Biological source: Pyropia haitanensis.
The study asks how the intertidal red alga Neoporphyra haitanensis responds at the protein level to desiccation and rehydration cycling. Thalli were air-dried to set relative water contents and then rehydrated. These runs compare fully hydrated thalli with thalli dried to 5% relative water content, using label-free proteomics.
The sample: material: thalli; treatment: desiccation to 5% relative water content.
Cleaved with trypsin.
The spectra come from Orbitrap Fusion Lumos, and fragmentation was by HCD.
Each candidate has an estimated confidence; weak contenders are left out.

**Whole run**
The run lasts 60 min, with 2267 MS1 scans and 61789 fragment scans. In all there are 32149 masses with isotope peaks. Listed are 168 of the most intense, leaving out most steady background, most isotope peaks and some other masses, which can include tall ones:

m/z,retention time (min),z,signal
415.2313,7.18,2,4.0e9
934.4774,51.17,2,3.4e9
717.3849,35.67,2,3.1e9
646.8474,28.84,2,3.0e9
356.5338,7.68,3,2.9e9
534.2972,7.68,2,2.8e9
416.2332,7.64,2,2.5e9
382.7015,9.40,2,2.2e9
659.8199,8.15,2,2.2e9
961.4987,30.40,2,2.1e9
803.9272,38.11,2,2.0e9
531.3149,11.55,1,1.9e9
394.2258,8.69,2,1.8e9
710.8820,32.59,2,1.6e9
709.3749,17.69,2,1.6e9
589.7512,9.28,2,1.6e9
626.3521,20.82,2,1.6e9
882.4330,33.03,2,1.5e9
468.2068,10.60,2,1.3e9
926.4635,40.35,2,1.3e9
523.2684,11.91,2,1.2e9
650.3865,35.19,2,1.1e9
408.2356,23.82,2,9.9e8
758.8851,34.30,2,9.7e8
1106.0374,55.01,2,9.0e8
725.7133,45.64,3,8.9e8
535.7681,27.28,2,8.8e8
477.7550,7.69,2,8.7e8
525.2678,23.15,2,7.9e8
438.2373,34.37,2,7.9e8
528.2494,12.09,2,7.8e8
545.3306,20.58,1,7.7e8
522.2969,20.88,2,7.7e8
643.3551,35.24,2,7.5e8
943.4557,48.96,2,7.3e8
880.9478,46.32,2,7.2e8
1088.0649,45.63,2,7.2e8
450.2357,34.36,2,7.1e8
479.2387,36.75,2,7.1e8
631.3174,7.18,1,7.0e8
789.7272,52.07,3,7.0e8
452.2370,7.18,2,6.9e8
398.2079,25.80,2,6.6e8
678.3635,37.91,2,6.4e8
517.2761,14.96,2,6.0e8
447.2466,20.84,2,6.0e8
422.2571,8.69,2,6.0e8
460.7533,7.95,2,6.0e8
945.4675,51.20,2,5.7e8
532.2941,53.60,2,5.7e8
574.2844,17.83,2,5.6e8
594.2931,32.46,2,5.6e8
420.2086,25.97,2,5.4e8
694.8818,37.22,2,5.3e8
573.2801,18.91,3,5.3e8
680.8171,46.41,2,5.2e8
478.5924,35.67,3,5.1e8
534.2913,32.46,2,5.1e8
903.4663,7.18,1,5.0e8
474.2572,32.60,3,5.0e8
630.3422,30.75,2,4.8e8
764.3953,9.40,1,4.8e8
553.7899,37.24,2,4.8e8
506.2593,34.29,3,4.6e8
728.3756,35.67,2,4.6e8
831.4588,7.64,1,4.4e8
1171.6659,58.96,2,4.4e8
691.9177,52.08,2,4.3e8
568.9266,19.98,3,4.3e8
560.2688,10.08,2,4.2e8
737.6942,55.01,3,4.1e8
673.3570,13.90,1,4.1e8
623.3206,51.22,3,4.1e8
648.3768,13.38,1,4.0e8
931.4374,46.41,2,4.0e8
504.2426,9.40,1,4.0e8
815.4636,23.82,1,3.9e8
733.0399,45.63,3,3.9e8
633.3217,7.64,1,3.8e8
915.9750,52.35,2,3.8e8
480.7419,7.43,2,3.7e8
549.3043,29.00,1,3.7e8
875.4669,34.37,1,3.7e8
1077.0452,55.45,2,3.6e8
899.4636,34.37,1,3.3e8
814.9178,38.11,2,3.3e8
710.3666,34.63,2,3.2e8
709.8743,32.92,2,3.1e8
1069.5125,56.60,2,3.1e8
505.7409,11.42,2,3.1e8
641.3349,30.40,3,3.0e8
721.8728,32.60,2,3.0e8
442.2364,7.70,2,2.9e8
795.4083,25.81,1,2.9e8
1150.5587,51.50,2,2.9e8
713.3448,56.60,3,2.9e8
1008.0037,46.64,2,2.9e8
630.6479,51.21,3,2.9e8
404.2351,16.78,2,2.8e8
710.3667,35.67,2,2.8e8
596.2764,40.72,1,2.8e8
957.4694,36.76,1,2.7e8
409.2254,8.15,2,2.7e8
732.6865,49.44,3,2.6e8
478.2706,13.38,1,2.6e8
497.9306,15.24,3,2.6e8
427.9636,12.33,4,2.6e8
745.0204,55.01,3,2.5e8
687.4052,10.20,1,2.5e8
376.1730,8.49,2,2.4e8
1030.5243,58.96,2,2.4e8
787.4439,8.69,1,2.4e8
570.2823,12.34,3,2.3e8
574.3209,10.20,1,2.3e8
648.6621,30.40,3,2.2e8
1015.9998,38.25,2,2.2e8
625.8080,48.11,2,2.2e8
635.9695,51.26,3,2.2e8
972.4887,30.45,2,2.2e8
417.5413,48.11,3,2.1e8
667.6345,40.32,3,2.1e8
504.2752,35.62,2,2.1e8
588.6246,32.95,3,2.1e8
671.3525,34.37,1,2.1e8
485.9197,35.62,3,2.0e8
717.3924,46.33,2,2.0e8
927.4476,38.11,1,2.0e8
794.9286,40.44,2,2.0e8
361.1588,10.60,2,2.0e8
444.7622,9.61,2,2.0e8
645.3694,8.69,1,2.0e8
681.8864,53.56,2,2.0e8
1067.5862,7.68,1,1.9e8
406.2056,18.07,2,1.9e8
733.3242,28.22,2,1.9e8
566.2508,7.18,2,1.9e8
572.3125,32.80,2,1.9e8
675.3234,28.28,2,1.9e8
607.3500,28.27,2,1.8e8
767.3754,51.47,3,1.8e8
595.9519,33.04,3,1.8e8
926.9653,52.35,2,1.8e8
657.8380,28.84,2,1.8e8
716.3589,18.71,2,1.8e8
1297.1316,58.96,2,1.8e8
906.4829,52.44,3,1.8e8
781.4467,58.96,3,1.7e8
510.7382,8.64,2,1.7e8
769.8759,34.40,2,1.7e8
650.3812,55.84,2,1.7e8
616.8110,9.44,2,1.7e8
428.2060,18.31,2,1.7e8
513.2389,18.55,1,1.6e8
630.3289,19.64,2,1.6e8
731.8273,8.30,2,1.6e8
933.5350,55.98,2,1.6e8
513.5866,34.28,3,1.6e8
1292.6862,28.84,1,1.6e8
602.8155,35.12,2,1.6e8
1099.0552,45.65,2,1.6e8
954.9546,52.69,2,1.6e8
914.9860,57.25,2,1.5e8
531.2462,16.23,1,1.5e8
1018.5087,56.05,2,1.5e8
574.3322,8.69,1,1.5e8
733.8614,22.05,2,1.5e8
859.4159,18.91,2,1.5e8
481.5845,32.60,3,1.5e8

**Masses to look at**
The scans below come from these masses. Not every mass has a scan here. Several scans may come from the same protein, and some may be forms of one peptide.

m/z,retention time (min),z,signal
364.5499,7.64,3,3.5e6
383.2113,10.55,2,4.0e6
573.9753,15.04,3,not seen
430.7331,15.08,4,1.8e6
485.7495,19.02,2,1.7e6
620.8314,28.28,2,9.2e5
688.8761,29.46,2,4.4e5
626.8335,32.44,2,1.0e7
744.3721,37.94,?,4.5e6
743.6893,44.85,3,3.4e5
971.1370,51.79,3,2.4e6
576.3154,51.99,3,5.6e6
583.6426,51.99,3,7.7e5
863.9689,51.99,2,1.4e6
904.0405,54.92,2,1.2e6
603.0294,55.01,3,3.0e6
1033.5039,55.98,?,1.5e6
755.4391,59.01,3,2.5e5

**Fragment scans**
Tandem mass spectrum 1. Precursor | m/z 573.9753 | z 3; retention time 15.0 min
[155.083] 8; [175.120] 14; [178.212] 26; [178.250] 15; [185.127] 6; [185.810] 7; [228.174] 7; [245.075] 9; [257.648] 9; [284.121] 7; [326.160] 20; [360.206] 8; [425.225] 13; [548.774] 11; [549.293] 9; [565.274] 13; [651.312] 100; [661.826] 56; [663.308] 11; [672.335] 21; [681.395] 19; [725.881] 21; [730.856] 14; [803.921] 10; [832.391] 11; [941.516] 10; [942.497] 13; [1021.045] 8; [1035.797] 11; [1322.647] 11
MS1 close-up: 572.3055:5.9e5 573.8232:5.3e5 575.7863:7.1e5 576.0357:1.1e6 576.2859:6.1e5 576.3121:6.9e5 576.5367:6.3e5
What each peak is: 651.312 -> y5 | 661.826 -> y11^2 | 725.881 -> y12^2 | 672.335 -> int PEGPYK | 326.160 -> y5^2 | 681.395 -> b7 | 175.120 -> y1 | 1322.647 -> y11 | 548.774 -> y9^2 | 803.921 -> y14^2 | 941.516 -> b9 | 155.083 -> int GP | 228.174 -> int VK
Rank 1: IGVKPEGPYKPESYR
Match probability: 0.99

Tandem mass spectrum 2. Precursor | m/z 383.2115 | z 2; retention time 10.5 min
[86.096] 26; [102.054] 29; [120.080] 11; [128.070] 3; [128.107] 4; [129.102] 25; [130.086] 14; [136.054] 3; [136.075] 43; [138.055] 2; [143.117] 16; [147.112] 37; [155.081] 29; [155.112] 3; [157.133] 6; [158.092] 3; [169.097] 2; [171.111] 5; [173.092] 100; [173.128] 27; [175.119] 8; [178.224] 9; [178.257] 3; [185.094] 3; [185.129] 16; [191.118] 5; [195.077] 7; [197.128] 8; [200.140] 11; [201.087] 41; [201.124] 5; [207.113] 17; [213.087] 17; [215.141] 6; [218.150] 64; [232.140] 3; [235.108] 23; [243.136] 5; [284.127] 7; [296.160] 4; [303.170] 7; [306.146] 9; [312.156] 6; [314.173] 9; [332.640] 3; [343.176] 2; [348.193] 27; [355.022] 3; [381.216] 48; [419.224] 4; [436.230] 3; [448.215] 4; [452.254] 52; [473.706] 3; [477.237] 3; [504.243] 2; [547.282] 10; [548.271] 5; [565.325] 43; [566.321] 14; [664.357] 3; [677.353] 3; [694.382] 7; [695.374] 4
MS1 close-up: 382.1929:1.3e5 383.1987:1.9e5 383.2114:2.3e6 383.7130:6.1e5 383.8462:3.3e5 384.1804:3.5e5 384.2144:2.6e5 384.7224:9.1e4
What each peak is: 173.092 -> a2 | 218.150 -> y2 | 452.254 -> y4 | 381.216 -> y3 | 136.075 -> immonium Y | 565.325 -> y5 | 201.087 -> b2 | 147.112 -> y1 | 102.054 -> immonium E | 348.193 -> int IAY | 86.096 -> immonium L/I | 129.102 -> y1-H2O | 235.108 -> int AY | 207.113 -> int AY-CO | 185.129 -> int IA | 130.086 -> y1-NH3 | 200.140 -> y2-H2O | 314.173 -> b3 | 306.146 -> int AYA | 694.382 -> y6 | 157.133 -> int IA-CO | 215.141 -> int EI-CO | 201.124 -> y2-NH3 | 548.271 -> b5 | 243.136 -> int EI | 296.160 -> b3-H2O | 477.237 -> int EIAY | 677.353 -> y6-NH3
Rank 1: AEIAYAK
Match probability: 0.99

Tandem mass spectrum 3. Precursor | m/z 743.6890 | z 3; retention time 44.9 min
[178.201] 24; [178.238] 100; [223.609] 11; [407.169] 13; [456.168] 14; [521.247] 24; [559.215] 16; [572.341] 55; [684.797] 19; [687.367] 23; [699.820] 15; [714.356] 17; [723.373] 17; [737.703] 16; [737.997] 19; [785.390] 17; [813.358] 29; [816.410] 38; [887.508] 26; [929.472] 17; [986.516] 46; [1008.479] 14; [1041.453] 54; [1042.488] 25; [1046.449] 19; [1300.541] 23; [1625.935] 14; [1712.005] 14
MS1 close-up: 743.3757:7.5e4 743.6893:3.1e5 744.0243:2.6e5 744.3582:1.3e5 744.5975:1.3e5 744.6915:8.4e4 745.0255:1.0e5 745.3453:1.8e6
What each peak is: 572.341 -> y6 | 986.516 -> y10 | 816.410 -> y8 | 813.358 -> b7 | 687.367 -> y7
Rank 1: IGHFDNEIDMAGLEDPASGIK
Match probability: 0.90

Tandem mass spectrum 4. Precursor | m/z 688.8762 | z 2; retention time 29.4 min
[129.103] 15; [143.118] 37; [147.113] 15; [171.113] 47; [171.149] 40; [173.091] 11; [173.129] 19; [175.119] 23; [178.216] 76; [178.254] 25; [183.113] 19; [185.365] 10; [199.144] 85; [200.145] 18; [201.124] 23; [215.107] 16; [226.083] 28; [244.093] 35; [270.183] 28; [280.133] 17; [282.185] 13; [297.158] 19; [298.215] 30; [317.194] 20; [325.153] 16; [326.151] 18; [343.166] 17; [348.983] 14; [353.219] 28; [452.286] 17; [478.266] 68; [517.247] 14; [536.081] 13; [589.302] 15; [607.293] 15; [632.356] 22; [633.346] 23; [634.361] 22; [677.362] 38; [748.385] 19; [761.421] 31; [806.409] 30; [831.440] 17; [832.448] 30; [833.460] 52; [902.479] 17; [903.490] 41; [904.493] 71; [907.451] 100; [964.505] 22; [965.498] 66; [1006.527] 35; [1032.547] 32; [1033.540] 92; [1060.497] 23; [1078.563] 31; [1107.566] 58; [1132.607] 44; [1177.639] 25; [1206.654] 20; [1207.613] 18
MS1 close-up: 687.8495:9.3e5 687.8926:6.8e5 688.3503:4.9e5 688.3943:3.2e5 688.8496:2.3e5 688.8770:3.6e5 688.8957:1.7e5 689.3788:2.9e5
What each peak is: 907.451 -> y8 | 478.266 -> y4 | 1107.566 -> y10 | 171.113 -> b2 | 143.118 -> a2 | 1006.527 -> y9 | 806.409 -> y7 | 353.219 -> b4-H2O | 270.183 -> b3 | 452.286 -> b5-H2O | 147.113 -> y1 | 589.302 -> y5-H2O | 129.103 -> y1-H2O
Rank 1: AVVTVTAQEPFSK
Match probability: 0.99

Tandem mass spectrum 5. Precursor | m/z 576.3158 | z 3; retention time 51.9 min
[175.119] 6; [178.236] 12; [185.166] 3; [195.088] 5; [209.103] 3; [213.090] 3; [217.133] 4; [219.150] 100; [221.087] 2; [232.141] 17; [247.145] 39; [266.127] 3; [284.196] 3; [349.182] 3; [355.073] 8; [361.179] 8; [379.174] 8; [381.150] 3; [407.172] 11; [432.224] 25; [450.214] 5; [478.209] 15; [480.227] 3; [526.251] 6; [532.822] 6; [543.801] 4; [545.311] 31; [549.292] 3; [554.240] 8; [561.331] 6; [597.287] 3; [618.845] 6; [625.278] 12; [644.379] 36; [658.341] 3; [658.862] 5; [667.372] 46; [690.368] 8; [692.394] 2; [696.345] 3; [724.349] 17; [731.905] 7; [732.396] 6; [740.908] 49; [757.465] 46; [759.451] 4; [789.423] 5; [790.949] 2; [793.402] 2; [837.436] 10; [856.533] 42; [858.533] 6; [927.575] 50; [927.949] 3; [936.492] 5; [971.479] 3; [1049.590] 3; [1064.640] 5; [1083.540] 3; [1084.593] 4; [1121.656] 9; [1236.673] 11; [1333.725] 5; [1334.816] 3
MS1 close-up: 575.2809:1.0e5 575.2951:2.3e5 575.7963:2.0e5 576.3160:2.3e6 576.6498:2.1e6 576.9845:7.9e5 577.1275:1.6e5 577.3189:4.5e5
What each peak is: 219.150 -> a2 | 927.575 -> y9 | 740.908 -> y14^2 | 757.465 -> y7 | 667.372 -> y13^2 | 856.533 -> y8 | 247.145 -> b2 | 644.379 -> y6 | 545.311 -> y5 | 432.224 -> y4 | 232.141 -> y2 | 478.209 -> int PDGHA | 1236.673 -> y12 | 407.172 -> int PDGH | 1121.656 -> y11 | 731.905 -> y14-H2O^2 | 175.119 -> y1 | 618.845 -> y12^2 | 532.822 -> y10^2 | 732.396 -> y14-NH3^2 | 561.331 -> y11^2 | 1333.725 -> y13 | 195.088 -> int GH | 1064.640 -> y10 | 658.862 -> y13-NH3^2 | 266.127 -> int GHA | 209.103 -> int HA | 213.090 -> int PD
Rank 1: FVFPDGHAVIVLAEGR
Match probability: 0.99

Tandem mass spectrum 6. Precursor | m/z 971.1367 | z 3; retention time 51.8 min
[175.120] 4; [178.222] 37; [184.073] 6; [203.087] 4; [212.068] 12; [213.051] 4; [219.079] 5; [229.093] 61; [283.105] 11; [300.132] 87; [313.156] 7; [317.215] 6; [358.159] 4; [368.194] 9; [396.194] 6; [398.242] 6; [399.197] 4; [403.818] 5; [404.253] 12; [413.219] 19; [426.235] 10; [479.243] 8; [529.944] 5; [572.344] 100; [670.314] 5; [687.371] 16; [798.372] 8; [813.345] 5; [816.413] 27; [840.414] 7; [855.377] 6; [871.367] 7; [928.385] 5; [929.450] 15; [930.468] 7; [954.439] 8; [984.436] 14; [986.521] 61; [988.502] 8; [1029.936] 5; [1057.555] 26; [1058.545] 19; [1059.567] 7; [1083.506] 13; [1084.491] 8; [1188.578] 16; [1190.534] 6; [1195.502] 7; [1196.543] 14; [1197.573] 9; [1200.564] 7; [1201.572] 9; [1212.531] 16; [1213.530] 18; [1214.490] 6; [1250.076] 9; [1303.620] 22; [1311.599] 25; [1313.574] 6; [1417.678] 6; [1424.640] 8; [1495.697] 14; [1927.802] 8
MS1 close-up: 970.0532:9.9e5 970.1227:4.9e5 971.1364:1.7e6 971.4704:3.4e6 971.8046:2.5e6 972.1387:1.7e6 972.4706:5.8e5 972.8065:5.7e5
Against scan 3, the neutral mass is about 682.34 Da heavier. The peaks in common include that scan's y6, y7, y8 and y10. Moved by the same mass: scan 3's b7 to 1495.697 (b14 here).
What each peak is: 572.344 -> y6 | 300.132 -> b3 | 986.521 -> y10 | 229.093 -> b2 | 816.413 -> y8 | 1057.555 -> y11 | 1303.620 -> y13 | 413.219 -> b4 | 1188.578 -> y12 | 687.371 -> y7 | 1495.697 -> b14 | 212.068 -> b2-NH3 | 404.253 -> y4 | 283.105 -> b3-NH3 | 426.235 -> int PASGI | 1250.076 -> y24^2 | 954.439 -> b18-H2O^2 | 1200.564 -> y23^2 | 317.215 -> y3 | 396.194 -> b4-NH3 | 398.242 -> int NAIV | 203.087 -> int MA
Rank 1: NNAIVGNIGHFDNEIDMAGLEDPASGIK
Match probability: 0.99

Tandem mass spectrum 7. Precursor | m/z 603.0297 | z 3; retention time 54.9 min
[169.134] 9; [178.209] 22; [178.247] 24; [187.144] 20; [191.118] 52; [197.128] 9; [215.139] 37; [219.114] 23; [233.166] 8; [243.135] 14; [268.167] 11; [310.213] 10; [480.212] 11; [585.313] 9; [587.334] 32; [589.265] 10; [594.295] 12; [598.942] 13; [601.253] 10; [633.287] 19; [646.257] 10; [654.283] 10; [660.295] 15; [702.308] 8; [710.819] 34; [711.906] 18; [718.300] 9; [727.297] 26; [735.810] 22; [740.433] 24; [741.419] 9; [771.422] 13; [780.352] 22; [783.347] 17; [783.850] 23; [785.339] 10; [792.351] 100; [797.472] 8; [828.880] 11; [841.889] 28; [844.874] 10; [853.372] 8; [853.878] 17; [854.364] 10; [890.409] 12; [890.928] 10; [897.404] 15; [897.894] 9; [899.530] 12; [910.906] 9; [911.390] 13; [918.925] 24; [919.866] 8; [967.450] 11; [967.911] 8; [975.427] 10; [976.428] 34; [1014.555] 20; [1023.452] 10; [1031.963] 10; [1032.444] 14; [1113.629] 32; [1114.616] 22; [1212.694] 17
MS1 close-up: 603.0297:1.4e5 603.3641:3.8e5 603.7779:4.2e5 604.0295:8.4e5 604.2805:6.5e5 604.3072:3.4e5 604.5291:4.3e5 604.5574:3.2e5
What each peak is: 215.139 -> b2 | 1113.629 -> y10 | 740.433 -> y14^2 | 1014.555 -> y9 | 187.144 -> a2 | 711.906 -> y13^2 | 1212.694 -> y11 | 899.530 -> y8 | 310.213 -> b3-H2O | 197.128 -> b2-H2O
Rank 1: ITIGPLVVDALRPVTDK
Match probability: 0.90

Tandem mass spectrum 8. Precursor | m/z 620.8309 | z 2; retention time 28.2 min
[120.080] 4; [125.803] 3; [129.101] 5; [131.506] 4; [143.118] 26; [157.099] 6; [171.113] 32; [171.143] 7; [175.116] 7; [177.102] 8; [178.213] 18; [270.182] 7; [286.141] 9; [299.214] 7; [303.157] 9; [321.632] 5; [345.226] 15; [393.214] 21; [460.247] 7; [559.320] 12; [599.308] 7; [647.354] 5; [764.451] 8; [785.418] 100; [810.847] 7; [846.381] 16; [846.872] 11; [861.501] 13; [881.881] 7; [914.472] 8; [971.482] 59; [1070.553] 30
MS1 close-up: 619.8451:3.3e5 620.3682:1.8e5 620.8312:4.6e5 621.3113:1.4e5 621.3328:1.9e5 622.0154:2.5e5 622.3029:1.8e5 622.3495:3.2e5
What each peak is: 785.418 -> y7 | 971.482 -> y9 | 171.113 -> b2 | 1070.553 -> y10 | 143.118 -> a2 | 393.214 -> y7^2 | 345.226 -> y3 | 559.320 -> y5 | 286.141 -> int VGE | 914.472 -> y8 | 270.182 -> b3 | 460.247 -> y4 | 175.116 -> y1 | 157.099 -> int VG | 129.101 -> int VG-CO
Rank 1: AVVGEPEVDLGR
Match probability: 0.99

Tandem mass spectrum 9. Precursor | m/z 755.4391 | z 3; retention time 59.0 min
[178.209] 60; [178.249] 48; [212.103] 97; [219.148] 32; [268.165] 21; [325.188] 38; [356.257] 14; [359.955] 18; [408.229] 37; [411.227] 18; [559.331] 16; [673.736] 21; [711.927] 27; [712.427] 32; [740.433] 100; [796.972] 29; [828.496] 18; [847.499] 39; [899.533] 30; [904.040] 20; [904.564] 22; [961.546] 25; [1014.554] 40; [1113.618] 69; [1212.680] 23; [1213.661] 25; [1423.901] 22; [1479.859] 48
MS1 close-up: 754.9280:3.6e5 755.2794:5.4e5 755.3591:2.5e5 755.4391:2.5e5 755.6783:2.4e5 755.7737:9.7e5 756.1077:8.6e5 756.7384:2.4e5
Against scan 7, this peptide measures about 457.23 Da heavier. Shared peaks include scan 7's y8, y9, y10 and y14^2.
What each peak is: 740.433 -> y14^2 | 212.103 -> int PN | 1113.618 -> y10 | 1479.859 -> y14 | 1014.554 -> y9 | 847.499 -> y16^2 | 325.188 -> int PNI | 712.427 -> y13^2 isotope | 219.148 -> a2 | 899.533 -> y8 | 796.972 -> y15^2 | 711.927 -> y13^2 | 268.165 -> int IGP | 904.040 -> y17^2 | 828.496 -> y7
Rank 1: FVPNITIGPLVVDALRPVTDK
Match probability: 0.99

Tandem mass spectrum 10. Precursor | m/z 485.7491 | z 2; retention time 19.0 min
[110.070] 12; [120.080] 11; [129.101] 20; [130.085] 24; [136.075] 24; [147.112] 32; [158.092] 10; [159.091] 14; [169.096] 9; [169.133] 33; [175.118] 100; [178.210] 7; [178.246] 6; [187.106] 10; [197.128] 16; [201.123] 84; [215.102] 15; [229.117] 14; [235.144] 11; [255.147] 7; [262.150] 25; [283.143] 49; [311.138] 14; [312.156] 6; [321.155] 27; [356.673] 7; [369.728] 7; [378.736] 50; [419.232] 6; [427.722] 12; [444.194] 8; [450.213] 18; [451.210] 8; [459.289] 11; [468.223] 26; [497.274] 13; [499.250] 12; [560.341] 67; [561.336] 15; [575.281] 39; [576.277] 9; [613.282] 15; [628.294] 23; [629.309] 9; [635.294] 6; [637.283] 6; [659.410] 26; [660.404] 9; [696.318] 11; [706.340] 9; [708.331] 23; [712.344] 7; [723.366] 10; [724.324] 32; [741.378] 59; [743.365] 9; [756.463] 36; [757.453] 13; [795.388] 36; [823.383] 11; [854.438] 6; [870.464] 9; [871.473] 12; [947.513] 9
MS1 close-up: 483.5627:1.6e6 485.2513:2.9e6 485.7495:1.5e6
What each peak is: none made
Rank 1: no confident match

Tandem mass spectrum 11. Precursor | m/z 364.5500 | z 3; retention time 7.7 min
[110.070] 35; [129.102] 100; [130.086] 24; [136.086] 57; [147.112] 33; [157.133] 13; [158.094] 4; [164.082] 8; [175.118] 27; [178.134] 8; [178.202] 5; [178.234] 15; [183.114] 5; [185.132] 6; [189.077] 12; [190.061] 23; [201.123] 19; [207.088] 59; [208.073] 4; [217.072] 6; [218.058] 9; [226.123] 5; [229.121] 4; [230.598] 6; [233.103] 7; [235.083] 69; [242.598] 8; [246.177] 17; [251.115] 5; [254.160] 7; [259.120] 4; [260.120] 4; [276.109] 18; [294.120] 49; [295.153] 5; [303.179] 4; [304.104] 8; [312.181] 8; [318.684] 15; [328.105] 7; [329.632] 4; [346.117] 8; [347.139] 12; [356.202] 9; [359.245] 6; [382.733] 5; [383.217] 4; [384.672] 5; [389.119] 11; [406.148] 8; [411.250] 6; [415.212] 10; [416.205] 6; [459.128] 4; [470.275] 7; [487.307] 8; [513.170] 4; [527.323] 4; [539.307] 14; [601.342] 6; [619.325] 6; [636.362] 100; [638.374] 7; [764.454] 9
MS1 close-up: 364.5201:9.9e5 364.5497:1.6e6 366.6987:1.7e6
What each peak is: 636.362 -> y5 | 110.070 -> immonium H | 175.118 -> y1 | 201.123 -> a2 | 318.684 -> y5^2 | 539.307 -> y4 | 764.454 -> y6 | 312.181 -> y2 | 411.250 -> y3 | 295.153 -> y2-NH3 | 382.733 -> y6^2 | 158.094 -> y1-NH3 | 229.121 -> b2
Rank 1: VEVKPQVHR
Match probability: 0.99

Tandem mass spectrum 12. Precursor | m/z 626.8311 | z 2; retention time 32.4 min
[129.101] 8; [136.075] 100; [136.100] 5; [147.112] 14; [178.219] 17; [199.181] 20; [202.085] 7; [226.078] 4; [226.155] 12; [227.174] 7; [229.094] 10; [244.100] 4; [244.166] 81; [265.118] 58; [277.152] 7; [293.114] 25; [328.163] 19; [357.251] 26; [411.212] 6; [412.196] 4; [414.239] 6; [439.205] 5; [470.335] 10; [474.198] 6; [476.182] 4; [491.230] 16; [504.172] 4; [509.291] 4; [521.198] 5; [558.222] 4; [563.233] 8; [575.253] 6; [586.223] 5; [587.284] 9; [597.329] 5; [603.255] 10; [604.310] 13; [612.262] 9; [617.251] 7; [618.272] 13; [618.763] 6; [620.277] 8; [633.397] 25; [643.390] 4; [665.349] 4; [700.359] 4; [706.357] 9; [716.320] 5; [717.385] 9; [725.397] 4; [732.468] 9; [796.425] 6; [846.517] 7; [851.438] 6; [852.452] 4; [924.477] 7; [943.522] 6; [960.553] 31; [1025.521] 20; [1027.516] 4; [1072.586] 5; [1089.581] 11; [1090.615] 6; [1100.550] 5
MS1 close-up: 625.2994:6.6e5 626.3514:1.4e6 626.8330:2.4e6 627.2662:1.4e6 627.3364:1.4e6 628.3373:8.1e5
What each peak is: 136.075 -> immonium Y | 244.166 -> y2 | 265.118 -> a2 | 960.553 -> y8 | 357.251 -> y3 | 633.397 -> y5 | 293.114 -> b2 | 199.181 -> int IL-CO | 328.163 -> int NNV | 491.230 -> int NNVY | 147.112 -> y1 | 226.155 -> y2-H2O | 470.335 -> y4 | 229.094 -> int NN | 732.468 -> y6 | 129.101 -> y1-H2O | 620.277 -> b5 | 846.517 -> y7 | 227.174 -> int IL | 943.522 -> y8-NH3 | 521.198 -> b4 | 504.172 -> b4-NH3
Rank 1: YENNVYILPK
Match probability: 0.99

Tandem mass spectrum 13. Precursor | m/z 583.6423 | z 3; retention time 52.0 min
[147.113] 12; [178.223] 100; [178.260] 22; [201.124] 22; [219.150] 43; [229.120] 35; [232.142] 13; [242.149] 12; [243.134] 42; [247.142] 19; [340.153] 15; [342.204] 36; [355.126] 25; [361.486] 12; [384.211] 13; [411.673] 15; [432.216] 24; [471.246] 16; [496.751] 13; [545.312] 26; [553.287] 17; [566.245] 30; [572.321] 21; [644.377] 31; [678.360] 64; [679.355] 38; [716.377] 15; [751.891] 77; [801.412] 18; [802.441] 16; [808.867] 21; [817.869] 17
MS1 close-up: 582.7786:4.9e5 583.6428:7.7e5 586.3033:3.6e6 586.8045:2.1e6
Against scan 5, the neutral mass is about 21.98 Da heavier. The peaks in common include that scan's b2, y2, y4, y5 and y6. Moved by the same mass, divided by the ion's charge: scan 5's y13^2 to 678.360, y14^2 to 751.891.
What each peak is: 751.891 -> y14^2 | 678.360 -> y13^2 | 219.150 -> a2 | 644.377 -> y6 | 545.312 -> y5 | 432.216 -> y4 | 247.142 -> b2 | 801.412 -> y15^2 | 411.673 -> b7^2 | 232.142 -> y2
Rank 1: FVFPDGHAVIVLAEGR + a sodium ion in place of a proton (+21.982 Da) (site open)
Match probability: 0.90

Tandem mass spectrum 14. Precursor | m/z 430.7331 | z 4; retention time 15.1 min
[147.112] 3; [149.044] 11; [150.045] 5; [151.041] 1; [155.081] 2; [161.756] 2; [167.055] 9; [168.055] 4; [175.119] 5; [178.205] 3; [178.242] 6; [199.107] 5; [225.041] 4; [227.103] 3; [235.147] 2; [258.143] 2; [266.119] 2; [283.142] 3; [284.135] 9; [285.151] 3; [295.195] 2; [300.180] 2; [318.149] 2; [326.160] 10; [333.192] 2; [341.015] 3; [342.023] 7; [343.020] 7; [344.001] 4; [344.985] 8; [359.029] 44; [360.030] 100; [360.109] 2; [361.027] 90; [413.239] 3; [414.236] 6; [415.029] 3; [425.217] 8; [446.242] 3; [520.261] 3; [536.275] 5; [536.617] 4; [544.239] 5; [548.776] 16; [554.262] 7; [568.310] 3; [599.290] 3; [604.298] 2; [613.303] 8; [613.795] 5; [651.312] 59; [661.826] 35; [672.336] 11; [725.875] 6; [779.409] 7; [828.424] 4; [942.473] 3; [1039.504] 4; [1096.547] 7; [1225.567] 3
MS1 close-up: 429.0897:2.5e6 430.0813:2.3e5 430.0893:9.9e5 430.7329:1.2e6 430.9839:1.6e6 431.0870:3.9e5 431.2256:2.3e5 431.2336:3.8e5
The same neutral mass as scan 1, in a different charge state and at about the same time. The peaks in common include that scan's y1, y5, y5^2, y9^2, y11^2 and y12^2.
What each peak is: 651.312 -> y5 | 661.826 -> y11^2 | 548.776 -> y9^2 | 672.336 -> int PEGPYK | 326.160 -> y5^2 | 425.217 -> y3 | 613.303 -> y10^2 | 1096.547 -> y9 | 554.262 -> y4 | 779.409 -> y6 | 725.875 -> y12^2 | 536.275 -> y14^3 | 175.119 -> y1 | 544.239 -> int PEGPY | 942.473 -> y7 | 446.242 -> int GPYK | 520.261 -> y8^2 | 604.298 -> y10-H2O^2 | 318.149 -> int GPY
Rank 1: IGVKPEGPYKPESYR
Match probability: 0.99

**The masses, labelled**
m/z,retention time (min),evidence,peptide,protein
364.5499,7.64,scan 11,VEVKPQVHR,Uncharacterized protein (A0ACC3C397)
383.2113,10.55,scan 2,AEIAYAK,Uncharacterized protein (A0ACC3C397)
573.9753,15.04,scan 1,IGVKPEGPYKPESYR,Uncharacterized protein (A0ACC3C397)
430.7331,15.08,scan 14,IGVKPEGPYKPESYR,Uncharacterized protein (A0ACC3C397)
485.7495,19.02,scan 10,unknown,-
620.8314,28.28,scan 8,AVVGEPEVDLGR,Uncharacterized protein (A0ACC3BV15)
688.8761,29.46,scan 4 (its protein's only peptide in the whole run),AVVTVTAQEPFSK,Uncharacterized protein (A0ACC3BLN8) (rests on one peptide)
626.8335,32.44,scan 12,YENNVYILPK,Uncharacterized protein (A0ACC3C397)
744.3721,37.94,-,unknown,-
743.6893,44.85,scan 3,IGHFDNEIDMAGLEDPASGIK,Uncharacterized protein (A0ACC3C397)
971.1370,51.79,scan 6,NNAIVGNIGHFDNEIDMAGLEDPASGIK,Uncharacterized protein (A0ACC3C397)
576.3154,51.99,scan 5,FVFPDGHAVIVLAEGR,Uncharacterized protein (A0ACC3C397)
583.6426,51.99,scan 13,FVFPDGHAVIVLAEGR with a sodium ion in place of a proton (+21.982 Da); the site is not settled,Uncharacterized protein (A0ACC3C397)
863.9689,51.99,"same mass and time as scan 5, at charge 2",FVFPDGHAVIVLAEGR,Uncharacterized protein (A0ACC3C397)
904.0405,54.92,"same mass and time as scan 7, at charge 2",ITIGPLVVDALRPVTDK,Uncharacterized protein (A0ACC3BZE2)
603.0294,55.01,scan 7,ITIGPLVVDALRPVTDK,Uncharacterized protein (A0ACC3BZE2)
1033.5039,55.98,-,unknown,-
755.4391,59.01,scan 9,FVPNITIGPLVVDALRPVTDK,Uncharacterized protein (A0ACC3BZE2)

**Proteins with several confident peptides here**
- Scans 1, 2, 3, 5, 6, 11, 12, 13 and 14: 7 peptides of Uncharacterized protein (I4F81_007219, A0ACC3C397, Pyropia yezoensis). These scans cover residues 159-165, 347-374, 376-400, 438-447 and 476-490 of its 491 residues.
- Scans 7 and 9: 2 peptides of Uncharacterized protein (I4F81_005787, A0ACC3BZE2, Pyropia yezoensis). These scans cover residues 90-110 of its 274 residues.